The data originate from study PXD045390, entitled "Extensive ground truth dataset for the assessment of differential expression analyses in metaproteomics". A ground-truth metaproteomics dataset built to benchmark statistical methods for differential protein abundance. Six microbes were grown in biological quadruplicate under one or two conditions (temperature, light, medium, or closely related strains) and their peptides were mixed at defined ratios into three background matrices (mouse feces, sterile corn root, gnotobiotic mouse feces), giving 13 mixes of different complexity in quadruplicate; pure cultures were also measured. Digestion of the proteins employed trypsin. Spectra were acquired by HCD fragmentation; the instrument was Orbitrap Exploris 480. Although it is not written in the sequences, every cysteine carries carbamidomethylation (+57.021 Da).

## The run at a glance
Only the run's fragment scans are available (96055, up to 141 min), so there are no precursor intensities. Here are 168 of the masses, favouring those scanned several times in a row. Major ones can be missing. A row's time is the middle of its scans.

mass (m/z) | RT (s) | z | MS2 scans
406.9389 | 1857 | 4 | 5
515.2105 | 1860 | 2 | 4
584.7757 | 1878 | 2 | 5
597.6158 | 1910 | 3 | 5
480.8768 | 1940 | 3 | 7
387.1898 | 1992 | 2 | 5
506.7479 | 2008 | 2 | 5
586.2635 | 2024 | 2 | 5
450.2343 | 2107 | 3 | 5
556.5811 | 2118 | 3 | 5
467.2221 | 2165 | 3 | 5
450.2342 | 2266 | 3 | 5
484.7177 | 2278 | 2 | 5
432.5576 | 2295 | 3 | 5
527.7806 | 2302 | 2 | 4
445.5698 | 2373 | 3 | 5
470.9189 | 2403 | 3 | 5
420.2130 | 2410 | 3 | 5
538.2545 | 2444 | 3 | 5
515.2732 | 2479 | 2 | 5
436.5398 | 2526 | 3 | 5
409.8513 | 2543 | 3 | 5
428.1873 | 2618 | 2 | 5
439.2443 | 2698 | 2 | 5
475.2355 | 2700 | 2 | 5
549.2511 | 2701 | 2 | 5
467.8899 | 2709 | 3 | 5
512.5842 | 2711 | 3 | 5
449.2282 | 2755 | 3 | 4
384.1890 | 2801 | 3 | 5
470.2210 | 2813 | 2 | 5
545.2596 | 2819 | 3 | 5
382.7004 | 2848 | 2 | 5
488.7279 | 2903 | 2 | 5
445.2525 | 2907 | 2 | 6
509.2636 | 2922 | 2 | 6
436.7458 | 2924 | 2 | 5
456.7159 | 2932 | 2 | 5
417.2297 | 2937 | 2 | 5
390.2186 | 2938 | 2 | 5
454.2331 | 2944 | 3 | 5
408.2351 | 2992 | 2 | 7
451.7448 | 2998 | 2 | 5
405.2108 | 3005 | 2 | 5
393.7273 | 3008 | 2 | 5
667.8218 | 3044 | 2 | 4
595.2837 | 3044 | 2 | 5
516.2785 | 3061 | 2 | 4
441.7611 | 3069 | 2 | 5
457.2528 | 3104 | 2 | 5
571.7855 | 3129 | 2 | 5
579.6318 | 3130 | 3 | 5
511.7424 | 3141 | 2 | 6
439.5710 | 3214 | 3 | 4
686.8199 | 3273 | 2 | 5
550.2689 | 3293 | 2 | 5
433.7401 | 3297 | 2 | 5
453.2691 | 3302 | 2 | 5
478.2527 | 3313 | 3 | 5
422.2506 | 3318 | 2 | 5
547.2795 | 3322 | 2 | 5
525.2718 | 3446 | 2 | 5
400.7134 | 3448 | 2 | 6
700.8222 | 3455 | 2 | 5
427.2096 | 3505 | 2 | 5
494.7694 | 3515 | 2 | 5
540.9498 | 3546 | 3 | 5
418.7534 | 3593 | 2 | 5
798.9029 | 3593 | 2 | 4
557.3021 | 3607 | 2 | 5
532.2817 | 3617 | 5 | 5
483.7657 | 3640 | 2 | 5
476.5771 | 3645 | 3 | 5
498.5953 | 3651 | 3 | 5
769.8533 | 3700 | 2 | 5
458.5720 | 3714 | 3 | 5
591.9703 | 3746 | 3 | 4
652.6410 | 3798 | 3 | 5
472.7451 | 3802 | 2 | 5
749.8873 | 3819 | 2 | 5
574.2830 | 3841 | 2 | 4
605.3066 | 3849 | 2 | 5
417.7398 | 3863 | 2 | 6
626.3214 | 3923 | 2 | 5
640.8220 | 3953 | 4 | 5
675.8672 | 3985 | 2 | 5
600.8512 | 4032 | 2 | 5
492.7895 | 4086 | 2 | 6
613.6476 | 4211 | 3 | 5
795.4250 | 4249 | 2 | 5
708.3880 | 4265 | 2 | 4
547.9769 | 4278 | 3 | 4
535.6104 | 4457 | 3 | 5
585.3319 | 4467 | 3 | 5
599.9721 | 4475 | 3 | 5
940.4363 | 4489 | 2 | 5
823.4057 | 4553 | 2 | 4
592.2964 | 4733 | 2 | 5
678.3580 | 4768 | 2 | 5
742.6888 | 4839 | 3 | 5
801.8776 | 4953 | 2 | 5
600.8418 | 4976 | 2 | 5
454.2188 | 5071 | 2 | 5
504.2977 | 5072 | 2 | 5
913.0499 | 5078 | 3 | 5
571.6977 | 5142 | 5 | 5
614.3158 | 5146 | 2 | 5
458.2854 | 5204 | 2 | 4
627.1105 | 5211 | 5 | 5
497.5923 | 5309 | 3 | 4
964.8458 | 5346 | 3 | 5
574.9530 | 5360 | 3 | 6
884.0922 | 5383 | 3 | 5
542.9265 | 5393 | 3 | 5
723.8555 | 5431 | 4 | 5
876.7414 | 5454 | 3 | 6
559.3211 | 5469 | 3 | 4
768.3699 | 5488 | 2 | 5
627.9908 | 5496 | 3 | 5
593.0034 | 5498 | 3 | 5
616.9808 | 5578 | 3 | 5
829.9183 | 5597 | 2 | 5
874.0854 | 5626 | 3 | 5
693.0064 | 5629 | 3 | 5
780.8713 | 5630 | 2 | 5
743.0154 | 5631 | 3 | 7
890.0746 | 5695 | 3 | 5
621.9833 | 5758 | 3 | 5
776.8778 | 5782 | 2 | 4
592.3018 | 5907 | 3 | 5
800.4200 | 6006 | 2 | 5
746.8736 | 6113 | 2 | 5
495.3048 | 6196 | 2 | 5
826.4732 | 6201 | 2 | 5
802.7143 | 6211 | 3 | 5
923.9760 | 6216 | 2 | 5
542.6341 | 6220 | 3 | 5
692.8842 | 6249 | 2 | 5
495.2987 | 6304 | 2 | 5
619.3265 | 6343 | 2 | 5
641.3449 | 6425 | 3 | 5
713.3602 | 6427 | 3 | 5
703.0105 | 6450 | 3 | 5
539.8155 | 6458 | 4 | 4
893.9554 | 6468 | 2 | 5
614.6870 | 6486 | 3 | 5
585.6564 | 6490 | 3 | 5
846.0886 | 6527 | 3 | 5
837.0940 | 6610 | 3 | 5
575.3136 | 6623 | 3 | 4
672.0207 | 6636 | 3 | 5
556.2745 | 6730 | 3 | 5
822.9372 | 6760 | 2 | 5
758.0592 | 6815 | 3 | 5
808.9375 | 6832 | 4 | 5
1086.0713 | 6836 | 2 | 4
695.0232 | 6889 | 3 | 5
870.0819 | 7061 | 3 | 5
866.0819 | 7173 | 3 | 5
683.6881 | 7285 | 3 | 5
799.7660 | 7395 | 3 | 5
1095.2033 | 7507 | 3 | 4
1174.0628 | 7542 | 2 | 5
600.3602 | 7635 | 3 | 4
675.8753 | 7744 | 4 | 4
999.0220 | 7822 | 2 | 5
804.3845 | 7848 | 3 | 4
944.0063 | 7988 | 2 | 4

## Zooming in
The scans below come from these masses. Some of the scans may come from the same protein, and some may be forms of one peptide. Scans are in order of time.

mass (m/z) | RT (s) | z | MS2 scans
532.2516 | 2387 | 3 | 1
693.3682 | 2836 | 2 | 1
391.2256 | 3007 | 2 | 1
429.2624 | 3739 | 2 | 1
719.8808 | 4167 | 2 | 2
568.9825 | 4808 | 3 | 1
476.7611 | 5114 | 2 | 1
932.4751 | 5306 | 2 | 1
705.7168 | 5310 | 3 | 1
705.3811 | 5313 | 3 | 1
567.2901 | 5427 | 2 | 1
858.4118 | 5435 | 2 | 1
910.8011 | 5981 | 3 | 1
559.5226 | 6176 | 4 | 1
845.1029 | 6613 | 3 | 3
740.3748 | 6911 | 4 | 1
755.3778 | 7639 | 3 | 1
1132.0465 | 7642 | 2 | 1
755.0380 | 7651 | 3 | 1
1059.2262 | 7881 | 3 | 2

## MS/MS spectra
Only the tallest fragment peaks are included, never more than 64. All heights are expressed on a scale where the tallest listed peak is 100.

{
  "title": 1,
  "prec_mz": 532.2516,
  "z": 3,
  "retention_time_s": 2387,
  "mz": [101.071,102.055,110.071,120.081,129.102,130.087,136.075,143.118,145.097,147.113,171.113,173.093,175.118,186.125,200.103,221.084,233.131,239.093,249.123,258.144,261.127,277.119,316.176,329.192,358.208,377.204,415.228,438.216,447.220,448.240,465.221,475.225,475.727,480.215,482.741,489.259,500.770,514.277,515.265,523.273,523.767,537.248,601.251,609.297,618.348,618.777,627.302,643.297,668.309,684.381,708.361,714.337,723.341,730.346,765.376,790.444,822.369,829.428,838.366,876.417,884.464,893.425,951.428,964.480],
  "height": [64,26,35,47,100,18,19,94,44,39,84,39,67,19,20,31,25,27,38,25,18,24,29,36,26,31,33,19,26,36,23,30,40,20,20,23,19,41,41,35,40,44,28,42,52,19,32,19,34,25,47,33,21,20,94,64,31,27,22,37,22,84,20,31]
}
Top candidate: not identified

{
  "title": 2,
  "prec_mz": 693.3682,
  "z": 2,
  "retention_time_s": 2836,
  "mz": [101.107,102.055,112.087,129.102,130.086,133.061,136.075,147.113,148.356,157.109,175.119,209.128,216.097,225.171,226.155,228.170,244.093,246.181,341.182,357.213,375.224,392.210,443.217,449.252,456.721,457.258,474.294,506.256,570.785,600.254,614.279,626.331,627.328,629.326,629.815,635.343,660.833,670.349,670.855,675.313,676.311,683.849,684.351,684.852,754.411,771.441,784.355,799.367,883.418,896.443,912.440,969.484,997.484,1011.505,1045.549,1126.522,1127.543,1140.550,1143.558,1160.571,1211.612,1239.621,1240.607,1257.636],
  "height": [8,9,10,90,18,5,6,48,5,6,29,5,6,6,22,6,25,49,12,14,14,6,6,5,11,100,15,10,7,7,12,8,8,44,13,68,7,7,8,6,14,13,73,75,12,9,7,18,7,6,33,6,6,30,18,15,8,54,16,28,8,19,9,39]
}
Top candidate: KPDGSDQALVEVK
How sure: 99%
Competing matches: none
From: Transmembrane protein (RL4531, Q1MAM3, Rhizobium johnstonii)
Labelled peaks: 457.258 [y4-NH3], 129.102 [y1-H2O], 684.852 [parent-NH3²⁺], 684.351 [parent-H2O²⁺], 1140.550 [b11], 246.181 [y2], 147.113 [y1], 629.326 [y12²⁺], 1257.636 [y12], 912.440 [b9], 1011.505 [b10], 1160.571 [y11], 244.093 [internal-DQ], 226.155 [b2], 1239.621 [b12], 799.367 [b8], 1045.549 [y10], 130.086 [y1-NH3], 1143.558 [y11-NH3], 474.294 [y4], 375.224 [y3], 357.213 [y3-H2O], 341.182 [b3], 456.721 [b9²⁺], 506.256 [b10²⁺], 1240.607 [y12-NH3], 102.055 [imm. E], 101.107 [a1], 600.254 [b6], 570.785 [b11²⁺], 216.097 [internal-DQ-CO], 228.170 [y2-H2O], 209.128 [b2-NH3]

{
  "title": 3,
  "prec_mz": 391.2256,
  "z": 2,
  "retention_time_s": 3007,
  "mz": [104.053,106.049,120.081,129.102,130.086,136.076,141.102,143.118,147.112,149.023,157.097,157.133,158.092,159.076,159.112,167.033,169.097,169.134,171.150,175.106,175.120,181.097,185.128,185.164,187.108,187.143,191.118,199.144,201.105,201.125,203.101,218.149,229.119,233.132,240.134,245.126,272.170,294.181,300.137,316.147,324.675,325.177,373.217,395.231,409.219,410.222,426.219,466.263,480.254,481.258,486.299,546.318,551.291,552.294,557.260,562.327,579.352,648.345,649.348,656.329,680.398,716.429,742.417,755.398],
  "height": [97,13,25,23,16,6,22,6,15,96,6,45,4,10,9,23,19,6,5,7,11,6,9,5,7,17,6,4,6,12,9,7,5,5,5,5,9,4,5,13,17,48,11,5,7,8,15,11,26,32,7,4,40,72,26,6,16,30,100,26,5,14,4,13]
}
Top candidate: TTIATFK
How sure: 90%
Competing matches: none
From: Transmembrane protein (RL4531, Q1MAM3, Rhizobium johnstonii)
Labelled peaks: 120.081 [imm. F], 129.102 [y1-H2O], 130.086 [y1-NH3], 579.352 [y5], 147.112 [y1], 466.263 [y4], 203.101 [b2], 175.106 [a2], 562.327 [y5-NH3], 680.398 [y6], 395.231 [y3], 294.181 [y2]
Probable second peptide in the scan: MPAAFSR (2+, m/z 390.20): 175.120 [y1], 300.137 [b3], 409.219 [y3], 480.254 [y4], 551.291 [y5], 648.345 [y6]

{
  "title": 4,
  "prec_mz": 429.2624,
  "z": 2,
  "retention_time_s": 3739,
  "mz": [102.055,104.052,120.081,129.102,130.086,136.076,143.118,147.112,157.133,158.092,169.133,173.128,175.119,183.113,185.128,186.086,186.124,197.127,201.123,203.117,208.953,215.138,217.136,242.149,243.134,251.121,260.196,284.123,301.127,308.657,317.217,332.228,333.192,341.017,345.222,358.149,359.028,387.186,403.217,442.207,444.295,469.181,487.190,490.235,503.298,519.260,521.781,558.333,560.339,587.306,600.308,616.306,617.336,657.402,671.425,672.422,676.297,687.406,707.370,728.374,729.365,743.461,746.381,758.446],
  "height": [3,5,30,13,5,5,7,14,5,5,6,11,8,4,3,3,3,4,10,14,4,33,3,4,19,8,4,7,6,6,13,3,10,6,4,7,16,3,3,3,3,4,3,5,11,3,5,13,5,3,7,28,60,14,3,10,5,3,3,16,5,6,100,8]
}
Top candidate: VTVNVLGR
How sure: 90%
Competing matches: none
From: Transmembrane protein (RL4531, Q1MAM3, Rhizobium johnstonii)
Labelled peaks: 657.402 [y6], 558.333 [y5], 173.128 [a2], 201.123 [b2], 175.119 [y1], 758.446 [y7], 158.092 [y1-NH3], 345.222 [y3], 183.113 [b2-H2O], 444.295 [y4]
Probable second peptide in the scan: IENWGLK (2+, m/z 430.24): 147.112 [y1], 243.134 [b2], 260.196 [y2], 317.217 [y3], 503.298 [y4], 617.336 [y5], 746.381 [y6]

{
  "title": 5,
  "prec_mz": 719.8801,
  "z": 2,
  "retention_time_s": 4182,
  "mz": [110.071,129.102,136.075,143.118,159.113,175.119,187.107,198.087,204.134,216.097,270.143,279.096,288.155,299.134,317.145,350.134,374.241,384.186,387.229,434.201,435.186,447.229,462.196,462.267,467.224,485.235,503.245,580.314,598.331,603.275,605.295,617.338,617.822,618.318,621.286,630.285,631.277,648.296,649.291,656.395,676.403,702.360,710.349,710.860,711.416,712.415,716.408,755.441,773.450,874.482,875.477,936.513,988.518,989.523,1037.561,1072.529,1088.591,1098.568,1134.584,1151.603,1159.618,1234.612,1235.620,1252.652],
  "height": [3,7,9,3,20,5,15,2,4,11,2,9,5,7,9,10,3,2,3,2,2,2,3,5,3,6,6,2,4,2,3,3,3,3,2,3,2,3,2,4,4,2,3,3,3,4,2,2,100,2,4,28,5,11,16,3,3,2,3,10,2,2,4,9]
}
Top candidate: SVTNTYPTITSVR
How sure: 99%
Competing matches: none
From: Transmembrane protein (RL4531, Q1MAM3, Rhizobium johnstonii)
Labelled peaks: 773.450 [y7], 936.513 [y8], 159.113 [a2], 1037.561 [y9], 187.107 [b2], 216.097 [internal-TN], 1151.603 [y10], 136.075 [imm. Y], 1252.652 [y11], 317.145 [internal-TNT], 299.134 [internal-TNT-H2O], 485.235 [b5-H2O], 503.245 [b5], 462.267 [y4], 288.155 [b3], 175.119 [y1], 1235.620 [y11-NH3], 676.403 [y6], 648.296 [b6-H2O], 387.229 [y7²⁺], 618.318 [y11-NH3²⁺], 1134.584 [y10-NH3], 617.822 [y11-H2O²⁺], 270.143 [b3-H2O], 198.087 [internal-TN-H2O], 384.186 [b4-H2O], 755.441 [y7-H2O]
Probable second peptide in the scan: YDAVNYISHGIGK (2+, m/z 718.86): 204.134 [y2], 279.096 [b2], 350.134 [b3], 374.241 [y4], 598.331 [y6], 711.416 [y7], 874.482 [y8], 988.518 [y9]

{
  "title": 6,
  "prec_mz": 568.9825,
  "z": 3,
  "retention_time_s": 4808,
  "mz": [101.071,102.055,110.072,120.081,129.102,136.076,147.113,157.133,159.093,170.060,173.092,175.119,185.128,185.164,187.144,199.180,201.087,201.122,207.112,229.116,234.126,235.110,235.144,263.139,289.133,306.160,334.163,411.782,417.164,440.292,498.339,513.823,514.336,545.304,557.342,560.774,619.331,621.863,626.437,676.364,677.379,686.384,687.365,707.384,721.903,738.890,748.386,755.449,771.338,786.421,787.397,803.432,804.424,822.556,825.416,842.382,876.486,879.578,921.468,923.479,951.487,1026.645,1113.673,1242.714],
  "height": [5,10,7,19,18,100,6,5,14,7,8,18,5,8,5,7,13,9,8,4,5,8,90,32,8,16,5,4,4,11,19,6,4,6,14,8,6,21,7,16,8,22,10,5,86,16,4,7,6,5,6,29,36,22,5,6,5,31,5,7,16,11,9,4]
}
Top candidate: VYAEESFGPVKPIIR
How sure: 99%
Competing matches: none
From: Salicylaldehyde dehydrogenase (pRL120487, Q1M3X8, Rhizobium johnstonii)
Labelled peaks: 136.076 [imm. Y], 235.144 [a2], 721.903 [y13²⁺], 263.139 [b2], 879.578 [y8], 803.432 [y14²⁺], 686.384 [y12²⁺], 822.556 [y7], 621.863 [y11²⁺], 498.339 [y4], 120.081 [imm. F], 175.119 [y1], 557.342 [y10²⁺], 201.087 [internal-AE], 440.292 [y8²⁺], 1026.645 [y9], 102.055 [imm. E], 1113.673 [y10], 677.379 [y12-H2O²⁺], 173.092 [internal-AE-CO], 626.437 [y5], 513.823 [y9²⁺], 411.782 [y7²⁺], 1242.714 [y11], 417.164 [internal-AEES]

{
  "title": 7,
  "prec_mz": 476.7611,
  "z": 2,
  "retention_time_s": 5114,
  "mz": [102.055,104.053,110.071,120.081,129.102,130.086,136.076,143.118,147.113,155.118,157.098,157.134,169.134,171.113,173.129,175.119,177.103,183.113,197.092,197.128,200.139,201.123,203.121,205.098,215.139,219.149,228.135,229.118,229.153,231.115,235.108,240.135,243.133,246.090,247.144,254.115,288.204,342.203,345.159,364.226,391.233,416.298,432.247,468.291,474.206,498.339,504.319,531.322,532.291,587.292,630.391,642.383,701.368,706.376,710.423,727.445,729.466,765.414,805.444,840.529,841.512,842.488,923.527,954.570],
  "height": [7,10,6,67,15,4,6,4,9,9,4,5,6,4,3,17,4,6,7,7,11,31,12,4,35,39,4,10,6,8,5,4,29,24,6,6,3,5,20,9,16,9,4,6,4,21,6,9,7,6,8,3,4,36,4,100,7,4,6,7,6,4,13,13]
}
Top candidate: FVSDLPFK
How sure: 99%
Competing matches: none
From: Transmembrane adenylate cyclase (cyaB1, Q1MBR5, Rhizobium johnstonii)
Labelled peaks: 120.081 [imm. F], 219.149 [a2], 706.376 [y6], 391.233 [y3], 129.102 [y1-H2O], 147.113 [y1], 504.319 [y4], 247.144 [b2], 805.444 [y7], 130.086 [y1-NH3]
Probable second peptide in the scan: IEVMNIPVDKIR (3+, m/z 476.27): 175.119 [y1], 243.133 [b2], 288.204 [y2], 342.203 [b3], 416.298 [y3], 531.322 [y4], 630.391 [y5], 727.445 [y6], 840.529 [y7], 954.570 [y8]

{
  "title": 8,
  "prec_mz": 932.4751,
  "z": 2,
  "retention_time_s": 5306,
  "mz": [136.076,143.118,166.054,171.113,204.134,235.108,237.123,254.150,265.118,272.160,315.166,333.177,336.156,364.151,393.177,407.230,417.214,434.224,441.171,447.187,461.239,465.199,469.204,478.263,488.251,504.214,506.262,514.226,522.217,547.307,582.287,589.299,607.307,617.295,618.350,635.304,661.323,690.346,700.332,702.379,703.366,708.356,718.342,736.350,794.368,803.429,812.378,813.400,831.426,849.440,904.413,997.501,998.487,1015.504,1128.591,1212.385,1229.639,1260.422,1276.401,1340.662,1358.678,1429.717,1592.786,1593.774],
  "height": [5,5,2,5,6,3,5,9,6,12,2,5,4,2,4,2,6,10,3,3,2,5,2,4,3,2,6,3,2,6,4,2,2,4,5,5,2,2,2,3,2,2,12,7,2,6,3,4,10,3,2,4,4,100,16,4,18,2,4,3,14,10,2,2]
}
Top candidate: GITYAETLPDNAALTEGK
How sure: 99%
Competing matches: none
From: Transmembrane protein (RL4531, Q1MAM3, Rhizobium johnstonii)
Labelled peaks: 1015.504 [y10], 1229.639 [y12], 1128.591 [y11], 1358.678 [y13], 272.160 [b3], 718.342 [b7-H2O], 434.224 [y4], 1429.717 [y14], 831.426 [b8-H2O], 254.150 [b3-H2O], 736.350 [b7], 204.134 [y2], 417.214 [b4-H2O], 506.262 [b5], 803.429 [y8], 265.118 [internal-TY], 547.307 [y5], 237.123 [internal-TY-CO], 136.076 [imm. Y], 171.113 [b2], 143.118 [a2], 333.177 [y3], 635.304 [b6], 465.199 [internal-TYAE], 618.350 [y6], 478.263 [a5], 617.295 [b6-H2O], 582.287 [internal-PDNAAL], 336.156 [internal-TYA], 997.501 [y10-H2O], 998.487 [y10-NH3], 488.251 [b5-H2O], 849.440 [b8], 1340.662 [y13-H2O], 235.108 [internal-YA], 364.151 [internal-YAE], 607.307 [a6], 469.204 [internal-PDNAA], 315.166 [y3-H2O], 1592.786 [y15], 708.356 [a7]

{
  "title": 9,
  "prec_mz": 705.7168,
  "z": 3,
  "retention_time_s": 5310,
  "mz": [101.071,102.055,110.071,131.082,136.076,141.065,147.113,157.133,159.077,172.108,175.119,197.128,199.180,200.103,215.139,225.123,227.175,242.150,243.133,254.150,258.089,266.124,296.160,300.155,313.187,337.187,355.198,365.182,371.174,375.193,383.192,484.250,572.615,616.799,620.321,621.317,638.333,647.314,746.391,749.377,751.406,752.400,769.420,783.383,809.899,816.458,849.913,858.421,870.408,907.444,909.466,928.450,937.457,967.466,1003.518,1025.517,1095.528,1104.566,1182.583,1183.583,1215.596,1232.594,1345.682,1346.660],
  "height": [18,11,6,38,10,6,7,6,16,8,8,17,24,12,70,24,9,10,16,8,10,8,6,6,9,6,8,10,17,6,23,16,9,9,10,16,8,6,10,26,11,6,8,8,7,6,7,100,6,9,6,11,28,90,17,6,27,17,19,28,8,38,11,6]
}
Top candidate: QALQASGLIQTGSLVEHAYK at M+1
How sure: 90%
Competing matches: none
From: Transmembrane protein (RL4531, Q1MAM3, Rhizobium johnstonii)
Labelled peaks: 101.071 [a1], 1104.566 [y10], 1003.518 [y9], 200.103 [b2], 102.055 [imm. E], 751.406 [b8-H2O], 136.076 [imm. Y], 365.182 [y6-NH3²⁺], 313.187 [b3], 1215.596 [y11-NH3], 172.108 [a2], 769.420 [b8], 147.113 [y1], 647.314 [y5], 110.071 [imm. H], 296.160 [b3-NH3], 752.400 [b8-NH3]

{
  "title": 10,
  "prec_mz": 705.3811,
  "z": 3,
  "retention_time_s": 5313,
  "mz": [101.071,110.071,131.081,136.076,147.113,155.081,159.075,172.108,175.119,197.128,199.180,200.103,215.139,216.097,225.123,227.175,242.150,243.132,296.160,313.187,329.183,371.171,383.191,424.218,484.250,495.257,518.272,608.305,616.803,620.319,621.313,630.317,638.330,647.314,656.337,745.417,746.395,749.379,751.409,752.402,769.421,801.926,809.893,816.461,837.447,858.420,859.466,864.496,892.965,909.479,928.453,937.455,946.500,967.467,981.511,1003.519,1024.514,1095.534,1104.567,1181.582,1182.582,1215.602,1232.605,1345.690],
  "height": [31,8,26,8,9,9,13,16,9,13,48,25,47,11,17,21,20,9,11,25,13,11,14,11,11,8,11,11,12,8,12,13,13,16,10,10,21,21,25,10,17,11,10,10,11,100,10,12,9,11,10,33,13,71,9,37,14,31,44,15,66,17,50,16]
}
Top candidate: QALQASGLIQTGSLVEHAYK
How sure: 99%
Competing matches: none
From: Transmembrane protein (RL4531, Q1MAM3, Rhizobium johnstonii)
Labelled peaks: 199.180 [internal-LI-CO], 1104.567 [y10], 1003.519 [y9], 101.071 [a1], 131.081 [internal-AS-CO], 751.409 [b8-H2O], 200.103 [b2], 313.187 [b3], 227.175 [internal-LI], 242.150 [internal-LQ], 1215.602 [y11-NH3], 769.421 [b8], 172.108 [a2], 647.314 [y5], 638.330 [b7-H2O], 329.183 [internal-ASGL], 159.075 [internal-AS], 946.500 [y8], 864.496 [b9-H2O], 296.160 [b3-NH3], 216.097 [internal-ASG], 424.218 [b4-NH3], 837.447 [y16²⁺], 518.272 [y4], 608.305 [y11-NH3²⁺], 801.926 [y15²⁺], 859.466 [y7], 656.337 [b7], 892.965 [y17-NH3²⁺], 147.113 [y1], 136.076 [imm. Y], 495.257 [b5-NH3], 110.071 [imm. H]

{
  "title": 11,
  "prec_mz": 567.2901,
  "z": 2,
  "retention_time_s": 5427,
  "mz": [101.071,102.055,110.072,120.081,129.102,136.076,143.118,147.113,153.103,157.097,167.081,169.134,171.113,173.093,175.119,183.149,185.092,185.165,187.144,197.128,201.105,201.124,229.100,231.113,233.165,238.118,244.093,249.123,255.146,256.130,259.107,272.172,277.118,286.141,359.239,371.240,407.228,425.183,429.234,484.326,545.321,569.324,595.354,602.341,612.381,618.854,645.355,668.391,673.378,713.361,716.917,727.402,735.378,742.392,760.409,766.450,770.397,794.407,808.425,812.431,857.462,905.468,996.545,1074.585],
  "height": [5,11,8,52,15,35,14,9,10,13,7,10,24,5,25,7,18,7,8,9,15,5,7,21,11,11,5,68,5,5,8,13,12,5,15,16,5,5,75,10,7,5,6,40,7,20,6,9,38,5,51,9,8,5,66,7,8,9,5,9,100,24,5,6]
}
Top candidate: EFPSAGWAIR
How sure: 99%
Competing matches: none
From: Transmembrane protein (RL4531, Q1MAM3, Rhizobium johnstonii)
Labelled peaks: 857.462 [y8], 429.234 [y8²⁺], 249.123 [a2], 760.409 [y7], 120.081 [imm. F], 602.341 [y5], 673.378 [y6], 175.119 [y1], 185.092 [internal-PS], 359.239 [y3], 157.097 [internal-PS-CO], 277.118 [b2], 238.118 [internal-PSA-H2O], 102.055 [a1], 259.107 [b2-H2O], 167.081 [internal-PS-H2O], 545.321 [y4], 256.130 [internal-PSA], 742.392 [y7-H2O]
Probable second peptide in the scan: LFVHESVYDQLVPR (3+, m/z 567.97): 272.172 [y2], 371.240 [y3], 484.326 [y4], 612.381 [y5], 713.361 [b6], 812.431 [b7]

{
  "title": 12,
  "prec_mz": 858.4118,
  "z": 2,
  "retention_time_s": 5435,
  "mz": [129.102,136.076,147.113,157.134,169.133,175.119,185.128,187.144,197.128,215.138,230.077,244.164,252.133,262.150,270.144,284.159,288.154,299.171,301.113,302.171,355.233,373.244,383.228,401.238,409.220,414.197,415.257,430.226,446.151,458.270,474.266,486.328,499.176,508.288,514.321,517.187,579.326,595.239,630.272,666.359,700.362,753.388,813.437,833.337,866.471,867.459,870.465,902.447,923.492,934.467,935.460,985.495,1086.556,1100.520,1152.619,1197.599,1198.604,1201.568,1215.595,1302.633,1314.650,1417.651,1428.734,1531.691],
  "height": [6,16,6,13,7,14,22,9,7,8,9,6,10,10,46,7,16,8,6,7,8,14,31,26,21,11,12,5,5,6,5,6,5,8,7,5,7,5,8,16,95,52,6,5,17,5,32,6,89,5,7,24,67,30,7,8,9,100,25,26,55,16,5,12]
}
Top candidate: IANDSEYGLSSAVFSR
How sure: 99%
Competing matches: none
From: Salicylaldehyde dehydrogenase (pRL120487, Q1M3X8, Rhizobium johnstonii)
Labelled peaks: 923.492 [y9], 1086.556 [y10], 753.388 [y7], 270.144 [internal-LSS-H2O], 1302.633 [y12], 1215.595 [y11], 185.128 [b2], 409.220 [y3], 866.471 [y8], 136.076 [imm. Y], 288.154 [internal-LSS], 666.359 [y6], 1417.651 [y13], 175.119 [y1], 157.134 [a2], 1531.691 [y14], 414.197 [b4], 262.150 [y2], 230.077 [internal-ND], 1198.604 [y11-H2O iso1], 299.171 [b3], 508.288 [y4], 1197.599 [y11-H2O], 630.272 [b6], 579.326 [y5], 301.113 [internal-AND], 833.337 [b8-NH3], 446.151 [internal-NDSE]

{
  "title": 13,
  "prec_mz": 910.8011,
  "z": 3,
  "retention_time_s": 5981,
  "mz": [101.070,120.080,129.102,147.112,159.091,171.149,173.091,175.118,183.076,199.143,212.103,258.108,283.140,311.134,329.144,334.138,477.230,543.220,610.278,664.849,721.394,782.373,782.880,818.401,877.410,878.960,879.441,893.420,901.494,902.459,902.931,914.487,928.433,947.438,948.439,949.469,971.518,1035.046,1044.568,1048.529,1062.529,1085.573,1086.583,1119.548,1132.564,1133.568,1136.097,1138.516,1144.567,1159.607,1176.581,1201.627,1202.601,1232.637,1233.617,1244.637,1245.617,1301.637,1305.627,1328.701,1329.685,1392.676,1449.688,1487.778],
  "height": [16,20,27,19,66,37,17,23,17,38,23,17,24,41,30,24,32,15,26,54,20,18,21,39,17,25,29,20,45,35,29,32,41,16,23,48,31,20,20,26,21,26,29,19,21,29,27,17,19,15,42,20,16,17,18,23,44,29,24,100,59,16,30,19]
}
Top candidate: EAGAMTTQISGEIIPSDKPGTLAMGVR
How sure: 45%
Competing matches: EAGAMTTQISGEIIPSDKPGTIAMGVR, 45%
The I/L forms fit the peaks equally well.
From: Salicylaldehyde dehydrogenase (pRL120487, Q1M3X8, Rhizobium johnstonii)
Labelled peaks for the first candidate: 1328.701 [y13], 664.849 [y13²⁺], 901.494 [y9], 311.134 [b4-H2O], 914.487 [y18²⁺], 329.144 [b4], 1136.097 [y22²⁺], 1085.573 [y21²⁺], 175.118 [y1], 1035.046 [y20²⁺], 1201.627 [y23²⁺], 721.394 [y14²⁺], 183.076 [b2-H2O], 258.108 [b3], 173.091 [a2], 101.070 [imm. Q], 543.220 [b6-H2O]

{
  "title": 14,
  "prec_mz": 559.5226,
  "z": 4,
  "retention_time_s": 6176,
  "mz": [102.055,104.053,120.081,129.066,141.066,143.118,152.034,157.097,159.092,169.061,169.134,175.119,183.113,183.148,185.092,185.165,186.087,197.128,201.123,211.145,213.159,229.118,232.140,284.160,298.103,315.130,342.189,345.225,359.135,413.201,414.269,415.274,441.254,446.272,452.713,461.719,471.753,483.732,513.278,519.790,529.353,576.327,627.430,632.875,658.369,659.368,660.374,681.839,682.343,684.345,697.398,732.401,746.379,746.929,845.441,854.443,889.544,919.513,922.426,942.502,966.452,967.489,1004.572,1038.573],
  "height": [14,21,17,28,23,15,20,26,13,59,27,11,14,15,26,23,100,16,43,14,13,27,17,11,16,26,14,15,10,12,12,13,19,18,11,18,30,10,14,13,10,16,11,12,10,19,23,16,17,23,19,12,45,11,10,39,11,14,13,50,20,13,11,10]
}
Top candidate: unknown
A peptide near this m/z would explain some peaks: SPVELLAIGIGHDVTR (3+, m/z 559.65): 175.119 [y1], 185.092 [b2], 284.160 [b3], 413.201 [b4], 684.345 [y6], 854.443 [y8], 1038.573 [y10]

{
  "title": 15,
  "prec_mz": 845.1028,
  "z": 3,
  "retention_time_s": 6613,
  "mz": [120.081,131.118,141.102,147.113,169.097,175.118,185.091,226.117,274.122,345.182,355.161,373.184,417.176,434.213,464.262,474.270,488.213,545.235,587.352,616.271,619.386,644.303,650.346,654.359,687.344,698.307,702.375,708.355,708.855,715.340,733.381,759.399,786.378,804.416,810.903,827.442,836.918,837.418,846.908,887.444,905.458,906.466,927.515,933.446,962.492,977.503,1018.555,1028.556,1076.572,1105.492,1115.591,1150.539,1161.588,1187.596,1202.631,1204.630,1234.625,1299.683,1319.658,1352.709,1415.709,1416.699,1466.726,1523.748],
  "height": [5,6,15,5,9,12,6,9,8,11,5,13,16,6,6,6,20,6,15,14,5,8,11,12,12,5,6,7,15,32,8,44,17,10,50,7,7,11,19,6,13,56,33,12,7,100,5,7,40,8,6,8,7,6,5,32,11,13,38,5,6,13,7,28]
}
Top candidate: GAPHAWLATLTDPSSTPAEDAAILK
How sure: 99%
Competing matches: none
From: Transmembrane protein (RL4531, Q1MAM3, Rhizobium johnstonii)
Labelled peaks: 927.515 [y9], 1299.683 [y13], 905.458 [b9], 650.346 [y13²⁺], 1234.625 [b12], 804.416 [b8], 226.117 [b3], 733.381 [b7], 1028.556 [y10], 464.262 [y9²⁺], 434.213 [b5], 1115.591 [y11], 887.444 [b9-H2O], 147.113 [y1], 1202.631 [y12], 1018.555 [b10]

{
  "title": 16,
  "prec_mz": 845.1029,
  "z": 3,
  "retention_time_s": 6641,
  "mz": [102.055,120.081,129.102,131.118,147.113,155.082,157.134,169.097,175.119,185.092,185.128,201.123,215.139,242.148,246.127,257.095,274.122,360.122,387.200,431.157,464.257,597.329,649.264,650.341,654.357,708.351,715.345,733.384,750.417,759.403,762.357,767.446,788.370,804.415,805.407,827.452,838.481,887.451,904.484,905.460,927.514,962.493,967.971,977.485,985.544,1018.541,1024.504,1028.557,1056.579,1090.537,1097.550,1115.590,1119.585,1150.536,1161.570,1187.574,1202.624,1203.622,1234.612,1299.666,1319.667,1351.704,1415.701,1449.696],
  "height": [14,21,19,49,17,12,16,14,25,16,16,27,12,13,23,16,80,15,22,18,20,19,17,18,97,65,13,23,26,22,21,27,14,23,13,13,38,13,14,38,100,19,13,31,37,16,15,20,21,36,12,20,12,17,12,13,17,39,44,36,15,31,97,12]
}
Same precursor as scan 15 and at about the same time. The peaks in common include scan 15's y1, y9, y9²⁺, y10, y11, y12, y13 and y13²⁺.
Top candidate: GAPHAWLATLTDPSSTPAEDAAILK
How sure: 90%
Competing matches: none
From: Transmembrane protein (RL4531, Q1MAM3, Rhizobium johnstonii)
Labelled peaks: 927.514 [y9], 1234.612 [b12], 905.460 [b9], 1299.666 [y13], 804.415 [b8], 733.384 [b7], 464.257 [y9²⁺], 1115.590 [y11], 1028.557 [y10], 129.102 [y1-H2O], 650.341 [y13²⁺], 1202.624 [y12], 147.113 [y1], 1018.541 [b10], 102.055 [imm. E], 887.451 [b9-H2O], 1119.585 [b11]

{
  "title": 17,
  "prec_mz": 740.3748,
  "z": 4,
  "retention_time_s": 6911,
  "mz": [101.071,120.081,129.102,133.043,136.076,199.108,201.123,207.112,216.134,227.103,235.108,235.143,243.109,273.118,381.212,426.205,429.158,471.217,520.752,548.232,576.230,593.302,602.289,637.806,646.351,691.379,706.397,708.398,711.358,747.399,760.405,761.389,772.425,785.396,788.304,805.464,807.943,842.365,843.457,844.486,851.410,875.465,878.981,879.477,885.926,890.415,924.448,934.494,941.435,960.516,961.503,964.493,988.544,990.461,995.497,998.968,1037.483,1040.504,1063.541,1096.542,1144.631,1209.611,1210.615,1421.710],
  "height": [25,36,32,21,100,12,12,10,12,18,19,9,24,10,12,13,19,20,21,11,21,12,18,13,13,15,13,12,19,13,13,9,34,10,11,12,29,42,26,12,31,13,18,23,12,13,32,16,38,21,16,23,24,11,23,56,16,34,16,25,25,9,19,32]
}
Top candidate: unknown
A peptide near this m/z would explain some peaks: NQIDQGADVVYAAAGATGLGVLQTAADNKK (4+, m/z 740.63): 243.109 [b2], 471.217 [b4], 646.351 [y6], 747.399 [y7], 842.365 [b8], 941.435 [b9], 988.544 [y9], 1040.504 [b10], 1144.631 [y11]

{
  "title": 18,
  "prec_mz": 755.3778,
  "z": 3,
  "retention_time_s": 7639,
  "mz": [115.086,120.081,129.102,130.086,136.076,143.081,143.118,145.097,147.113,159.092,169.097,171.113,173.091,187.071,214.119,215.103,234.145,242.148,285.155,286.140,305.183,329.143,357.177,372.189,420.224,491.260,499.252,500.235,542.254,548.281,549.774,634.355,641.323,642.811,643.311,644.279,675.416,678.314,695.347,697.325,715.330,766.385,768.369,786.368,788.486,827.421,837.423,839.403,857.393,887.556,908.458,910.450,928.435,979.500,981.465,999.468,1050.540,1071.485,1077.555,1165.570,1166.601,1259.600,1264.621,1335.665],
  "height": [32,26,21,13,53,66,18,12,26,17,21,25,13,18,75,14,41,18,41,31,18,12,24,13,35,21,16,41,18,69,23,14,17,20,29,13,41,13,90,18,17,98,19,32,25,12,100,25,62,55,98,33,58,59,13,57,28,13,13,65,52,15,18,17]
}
Top candidate: AAAASLDDAAAAVDAAAAAFGAWSK at M+1
How sure: 99%
Competing matches: none
From: Salicylaldehyde dehydrogenase (pRL120487, Q1M3X8, Rhizobium johnstonii)
Labelled peaks: 837.423 [y8], 908.458 [y9], 766.385 [y7], 695.347 [y6], 214.119 [b3], 548.281 [y5], 143.081 [b2], 1165.570 [y12], 857.393 [b10], 979.500 [y10], 928.435 [b11], 999.468 [b12], 285.155 [b4], 234.145 [y2], 420.224 [y3], 786.368 [b9], 115.086 [a2], 286.140 [internal-AVD], 1050.540 [y11], 120.081 [imm. F], 147.113 [y1], 171.113 [internal-AV], 357.177 [internal-AAVD], 129.102 [y1-H2O], 491.260 [y4], 1264.621 [y13], 187.071 [internal-DA], 143.118 [internal-AV-CO], 242.148 [internal-AAV], 697.325 [b8-H2O], 715.330 [b8], 159.092 [imm. W], 1335.665 [y14], 215.103 [internal-VD], 130.086 [y1-NH3], 372.189 [b5], 981.465 [b12-H2O], 678.314 [y6-NH3], 329.143 [internal-DAAA]

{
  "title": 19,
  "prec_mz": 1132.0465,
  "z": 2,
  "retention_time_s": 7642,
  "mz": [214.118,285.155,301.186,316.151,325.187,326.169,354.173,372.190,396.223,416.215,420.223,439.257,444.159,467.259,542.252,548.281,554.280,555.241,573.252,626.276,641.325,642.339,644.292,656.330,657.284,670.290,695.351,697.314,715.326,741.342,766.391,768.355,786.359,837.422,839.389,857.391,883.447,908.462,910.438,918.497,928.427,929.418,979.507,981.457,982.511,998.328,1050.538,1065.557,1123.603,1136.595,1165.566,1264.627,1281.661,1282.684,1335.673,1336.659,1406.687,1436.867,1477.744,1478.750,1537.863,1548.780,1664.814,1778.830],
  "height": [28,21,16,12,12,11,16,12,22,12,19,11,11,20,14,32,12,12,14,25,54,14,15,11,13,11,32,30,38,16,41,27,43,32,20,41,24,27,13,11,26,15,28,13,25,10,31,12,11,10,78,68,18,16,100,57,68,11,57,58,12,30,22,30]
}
Top candidate: AAAASLDDAAAAVDAAAAAFGAWSK
How sure: 99%
Competing matches: none
From: Salicylaldehyde dehydrogenase (pRL120487, Q1M3X8, Rhizobium johnstonii)
Labelled peaks: 1335.673 [y14], 1165.566 [y12], 1264.627 [y13], 1406.687 [y15], 1478.750 [y16 iso1], 1477.744 [y16], 786.359 [b9], 857.391 [b10], 766.391 [y7], 715.326 [b8], 837.422 [y8], 695.351 [y6], 548.281 [y5], 1050.538 [y11], 1548.780 [y17], 1778.830 [y19], 697.314 [b8-H2O], 979.507 [y10], 214.118 [b3], 768.355 [b9-H2O], 908.462 [y9], 928.427 [b11], 285.155 [b4], 839.389 [b10-H2O], 467.259 [b6-H2O], 420.223 [y3], 354.173 [b5-H2O], 910.438 [b11-H2O], 981.457 [b12-H2O], 316.151 [internal-SLD], 372.190 [b5]

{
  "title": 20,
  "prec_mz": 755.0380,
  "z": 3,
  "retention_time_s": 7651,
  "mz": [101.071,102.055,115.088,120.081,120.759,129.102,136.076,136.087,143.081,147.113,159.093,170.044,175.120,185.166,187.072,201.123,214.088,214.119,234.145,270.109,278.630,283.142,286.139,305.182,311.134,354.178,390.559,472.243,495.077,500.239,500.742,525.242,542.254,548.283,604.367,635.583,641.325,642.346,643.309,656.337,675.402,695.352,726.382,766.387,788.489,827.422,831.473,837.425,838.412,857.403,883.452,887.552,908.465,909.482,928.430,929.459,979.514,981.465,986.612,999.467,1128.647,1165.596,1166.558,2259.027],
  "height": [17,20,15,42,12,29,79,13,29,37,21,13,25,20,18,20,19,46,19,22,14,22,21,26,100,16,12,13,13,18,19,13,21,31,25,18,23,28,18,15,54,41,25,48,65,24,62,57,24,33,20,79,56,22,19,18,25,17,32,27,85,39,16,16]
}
Same neutral mass as scan 19, in a different charge state and at about the same time. Recurring here: scan 19's b3, b10, b11, y5, y6, y7, y8 and y9.
Top candidate: AAAASLDDAAAAVDAAAAAFGAWSK
How sure: 98%
Competing matches: none
From: Salicylaldehyde dehydrogenase (pRL120487, Q1M3X8, Rhizobium johnstonii)
Labelled peaks: 837.425 [y8], 908.465 [y9], 766.387 [y7], 214.119 [b3], 120.081 [imm. F], 695.352 [y6], 147.113 [y1], 857.403 [b10], 548.283 [y5], 143.081 [b2], 129.102 [y1-H2O], 999.467 [b12], 159.093 [imm. W], 286.139 [internal-AVD], 234.145 [y2], 928.430 [b11], 981.465 [b12-H2O], 354.178 [b5-H2O], 115.088 [a2]

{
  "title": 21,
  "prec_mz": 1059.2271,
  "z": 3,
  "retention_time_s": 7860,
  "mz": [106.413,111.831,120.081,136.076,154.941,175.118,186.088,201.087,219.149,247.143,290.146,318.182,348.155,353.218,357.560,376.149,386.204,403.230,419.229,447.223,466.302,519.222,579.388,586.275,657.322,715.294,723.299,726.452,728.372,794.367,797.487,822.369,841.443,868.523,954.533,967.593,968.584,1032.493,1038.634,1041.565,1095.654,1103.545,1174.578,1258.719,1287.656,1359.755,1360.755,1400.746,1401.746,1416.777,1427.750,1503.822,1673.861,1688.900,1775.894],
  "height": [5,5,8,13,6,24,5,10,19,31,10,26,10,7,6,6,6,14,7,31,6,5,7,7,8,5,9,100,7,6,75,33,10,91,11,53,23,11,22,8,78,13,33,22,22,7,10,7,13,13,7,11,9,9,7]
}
Top candidate: FVAEPDYPLAALLSGQSGTYGAVAAPLLLDR
How sure: 99%
Competing matches: none
From: Transmembrane protein (RL4531, Q1MAM3, Rhizobium johnstonii)
Labelled peaks: 726.452 [y6], 868.523 [y8], 1095.654 [y11], 797.487 [y7], 967.593 [y9], 822.369 [b7], 1174.578 [b11], 247.143 [b2], 447.223 [b4], 318.182 [b3], 175.118 [y1], 1258.719 [y12], 1287.656 [b12], 1038.634 [y10], 219.149 [a2], 403.230 [y3], 1416.777 [y14], 136.076 [imm. Y], 1103.545 [b10], 1503.822 [y15], 1032.493 [b9], 201.087 [internal-AE], 1360.755 [y13 iso1], 290.146 [y2], 1688.900 [y17], 120.081 [imm. F], 657.322 [internal-PDYPLA], 1359.755 [y13], 579.388 [internal-PLAALL], 419.229 [a4], 1400.746 [b13], 353.218 [internal-PLAA], 794.367 [a7], 376.149 [internal-PDY], 466.302 [internal-PLAAL], 386.204 [y3-NH3], 186.088 [internal-GQ]

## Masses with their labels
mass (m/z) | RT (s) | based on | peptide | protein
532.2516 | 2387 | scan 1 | unlabelled | -
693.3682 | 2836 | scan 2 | KPDGSDQALVEVK | Transmembrane protein (Q1MAM3)
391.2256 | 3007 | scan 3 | TTIATFK | Transmembrane protein (Q1MAM3)
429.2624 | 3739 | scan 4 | VTVNVLGR | Transmembrane protein (Q1MAM3)
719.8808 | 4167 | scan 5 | SVTNTYPTITSVR | Transmembrane protein (Q1MAM3)
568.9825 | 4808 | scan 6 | VYAEESFGPVKPIIR | Salicylaldehyde dehydrogenase (Q1M3X8)
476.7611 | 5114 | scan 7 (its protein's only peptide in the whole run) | FVSDLPFK | cyaB1 (rests on one peptide)
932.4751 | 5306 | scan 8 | GITYAETLPDNAALTEGK | Transmembrane protein (Q1MAM3)
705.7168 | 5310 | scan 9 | QALQASGLIQTGSLVEHAYK at M+1 | Transmembrane protein (Q1MAM3)
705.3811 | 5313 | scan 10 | QALQASGLIQTGSLVEHAYK | Transmembrane protein (Q1MAM3)
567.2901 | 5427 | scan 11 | EFPSAGWAIR | Transmembrane protein (Q1MAM3)
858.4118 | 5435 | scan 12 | IANDSEYGLSSAVFSR | Salicylaldehyde dehydrogenase (Q1M3X8)
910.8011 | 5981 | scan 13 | EAGAMTTQISGEIIPSDKPGTLAMGVR (I or L uncertain) | Salicylaldehyde dehydrogenase (Q1M3X8)
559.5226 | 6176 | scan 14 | unlabelled | -
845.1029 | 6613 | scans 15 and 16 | GAPHAWLATLTDPSSTPAEDAAILK | Transmembrane protein (Q1MAM3)
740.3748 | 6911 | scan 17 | unlabelled | -
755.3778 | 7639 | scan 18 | AAAASLDDAAAAVDAAAAAFGAWSK at M+1 | Salicylaldehyde dehydrogenase (Q1M3X8)
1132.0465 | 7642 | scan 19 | AAAASLDDAAAAVDAAAAAFGAWSK | Salicylaldehyde dehydrogenase (Q1M3X8)
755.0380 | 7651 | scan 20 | AAAASLDDAAAAVDAAAAAFGAWSK | Salicylaldehyde dehydrogenase (Q1M3X8)
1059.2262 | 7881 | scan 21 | FVAEPDYPLAALLSGQSGTYGAVAAPLLLDR | Transmembrane protein (Q1MAM3)

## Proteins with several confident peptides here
- Scans 2, 3, 4, 5, 8, 9, 10, 11, 15, 16 and 21: 9 peptides of Transmembrane protein (RL4531, Q1MAM3, Rhizobium johnstonii). These scans cover residues 101-113, 125-155, 199-218, 237-246, 294-300, 582-599, 629-636 and 668-705 of its 847 residues.
- Scans 6, 12, 13, 18, 19 and 20: 4 peptides of Salicylaldehyde dehydrogenase (pRL120487, Q1M3X8, Rhizobium johnstonii). These scans cover residues 34-58, 110-136, 373-387 and 397-412 of its 481 residues.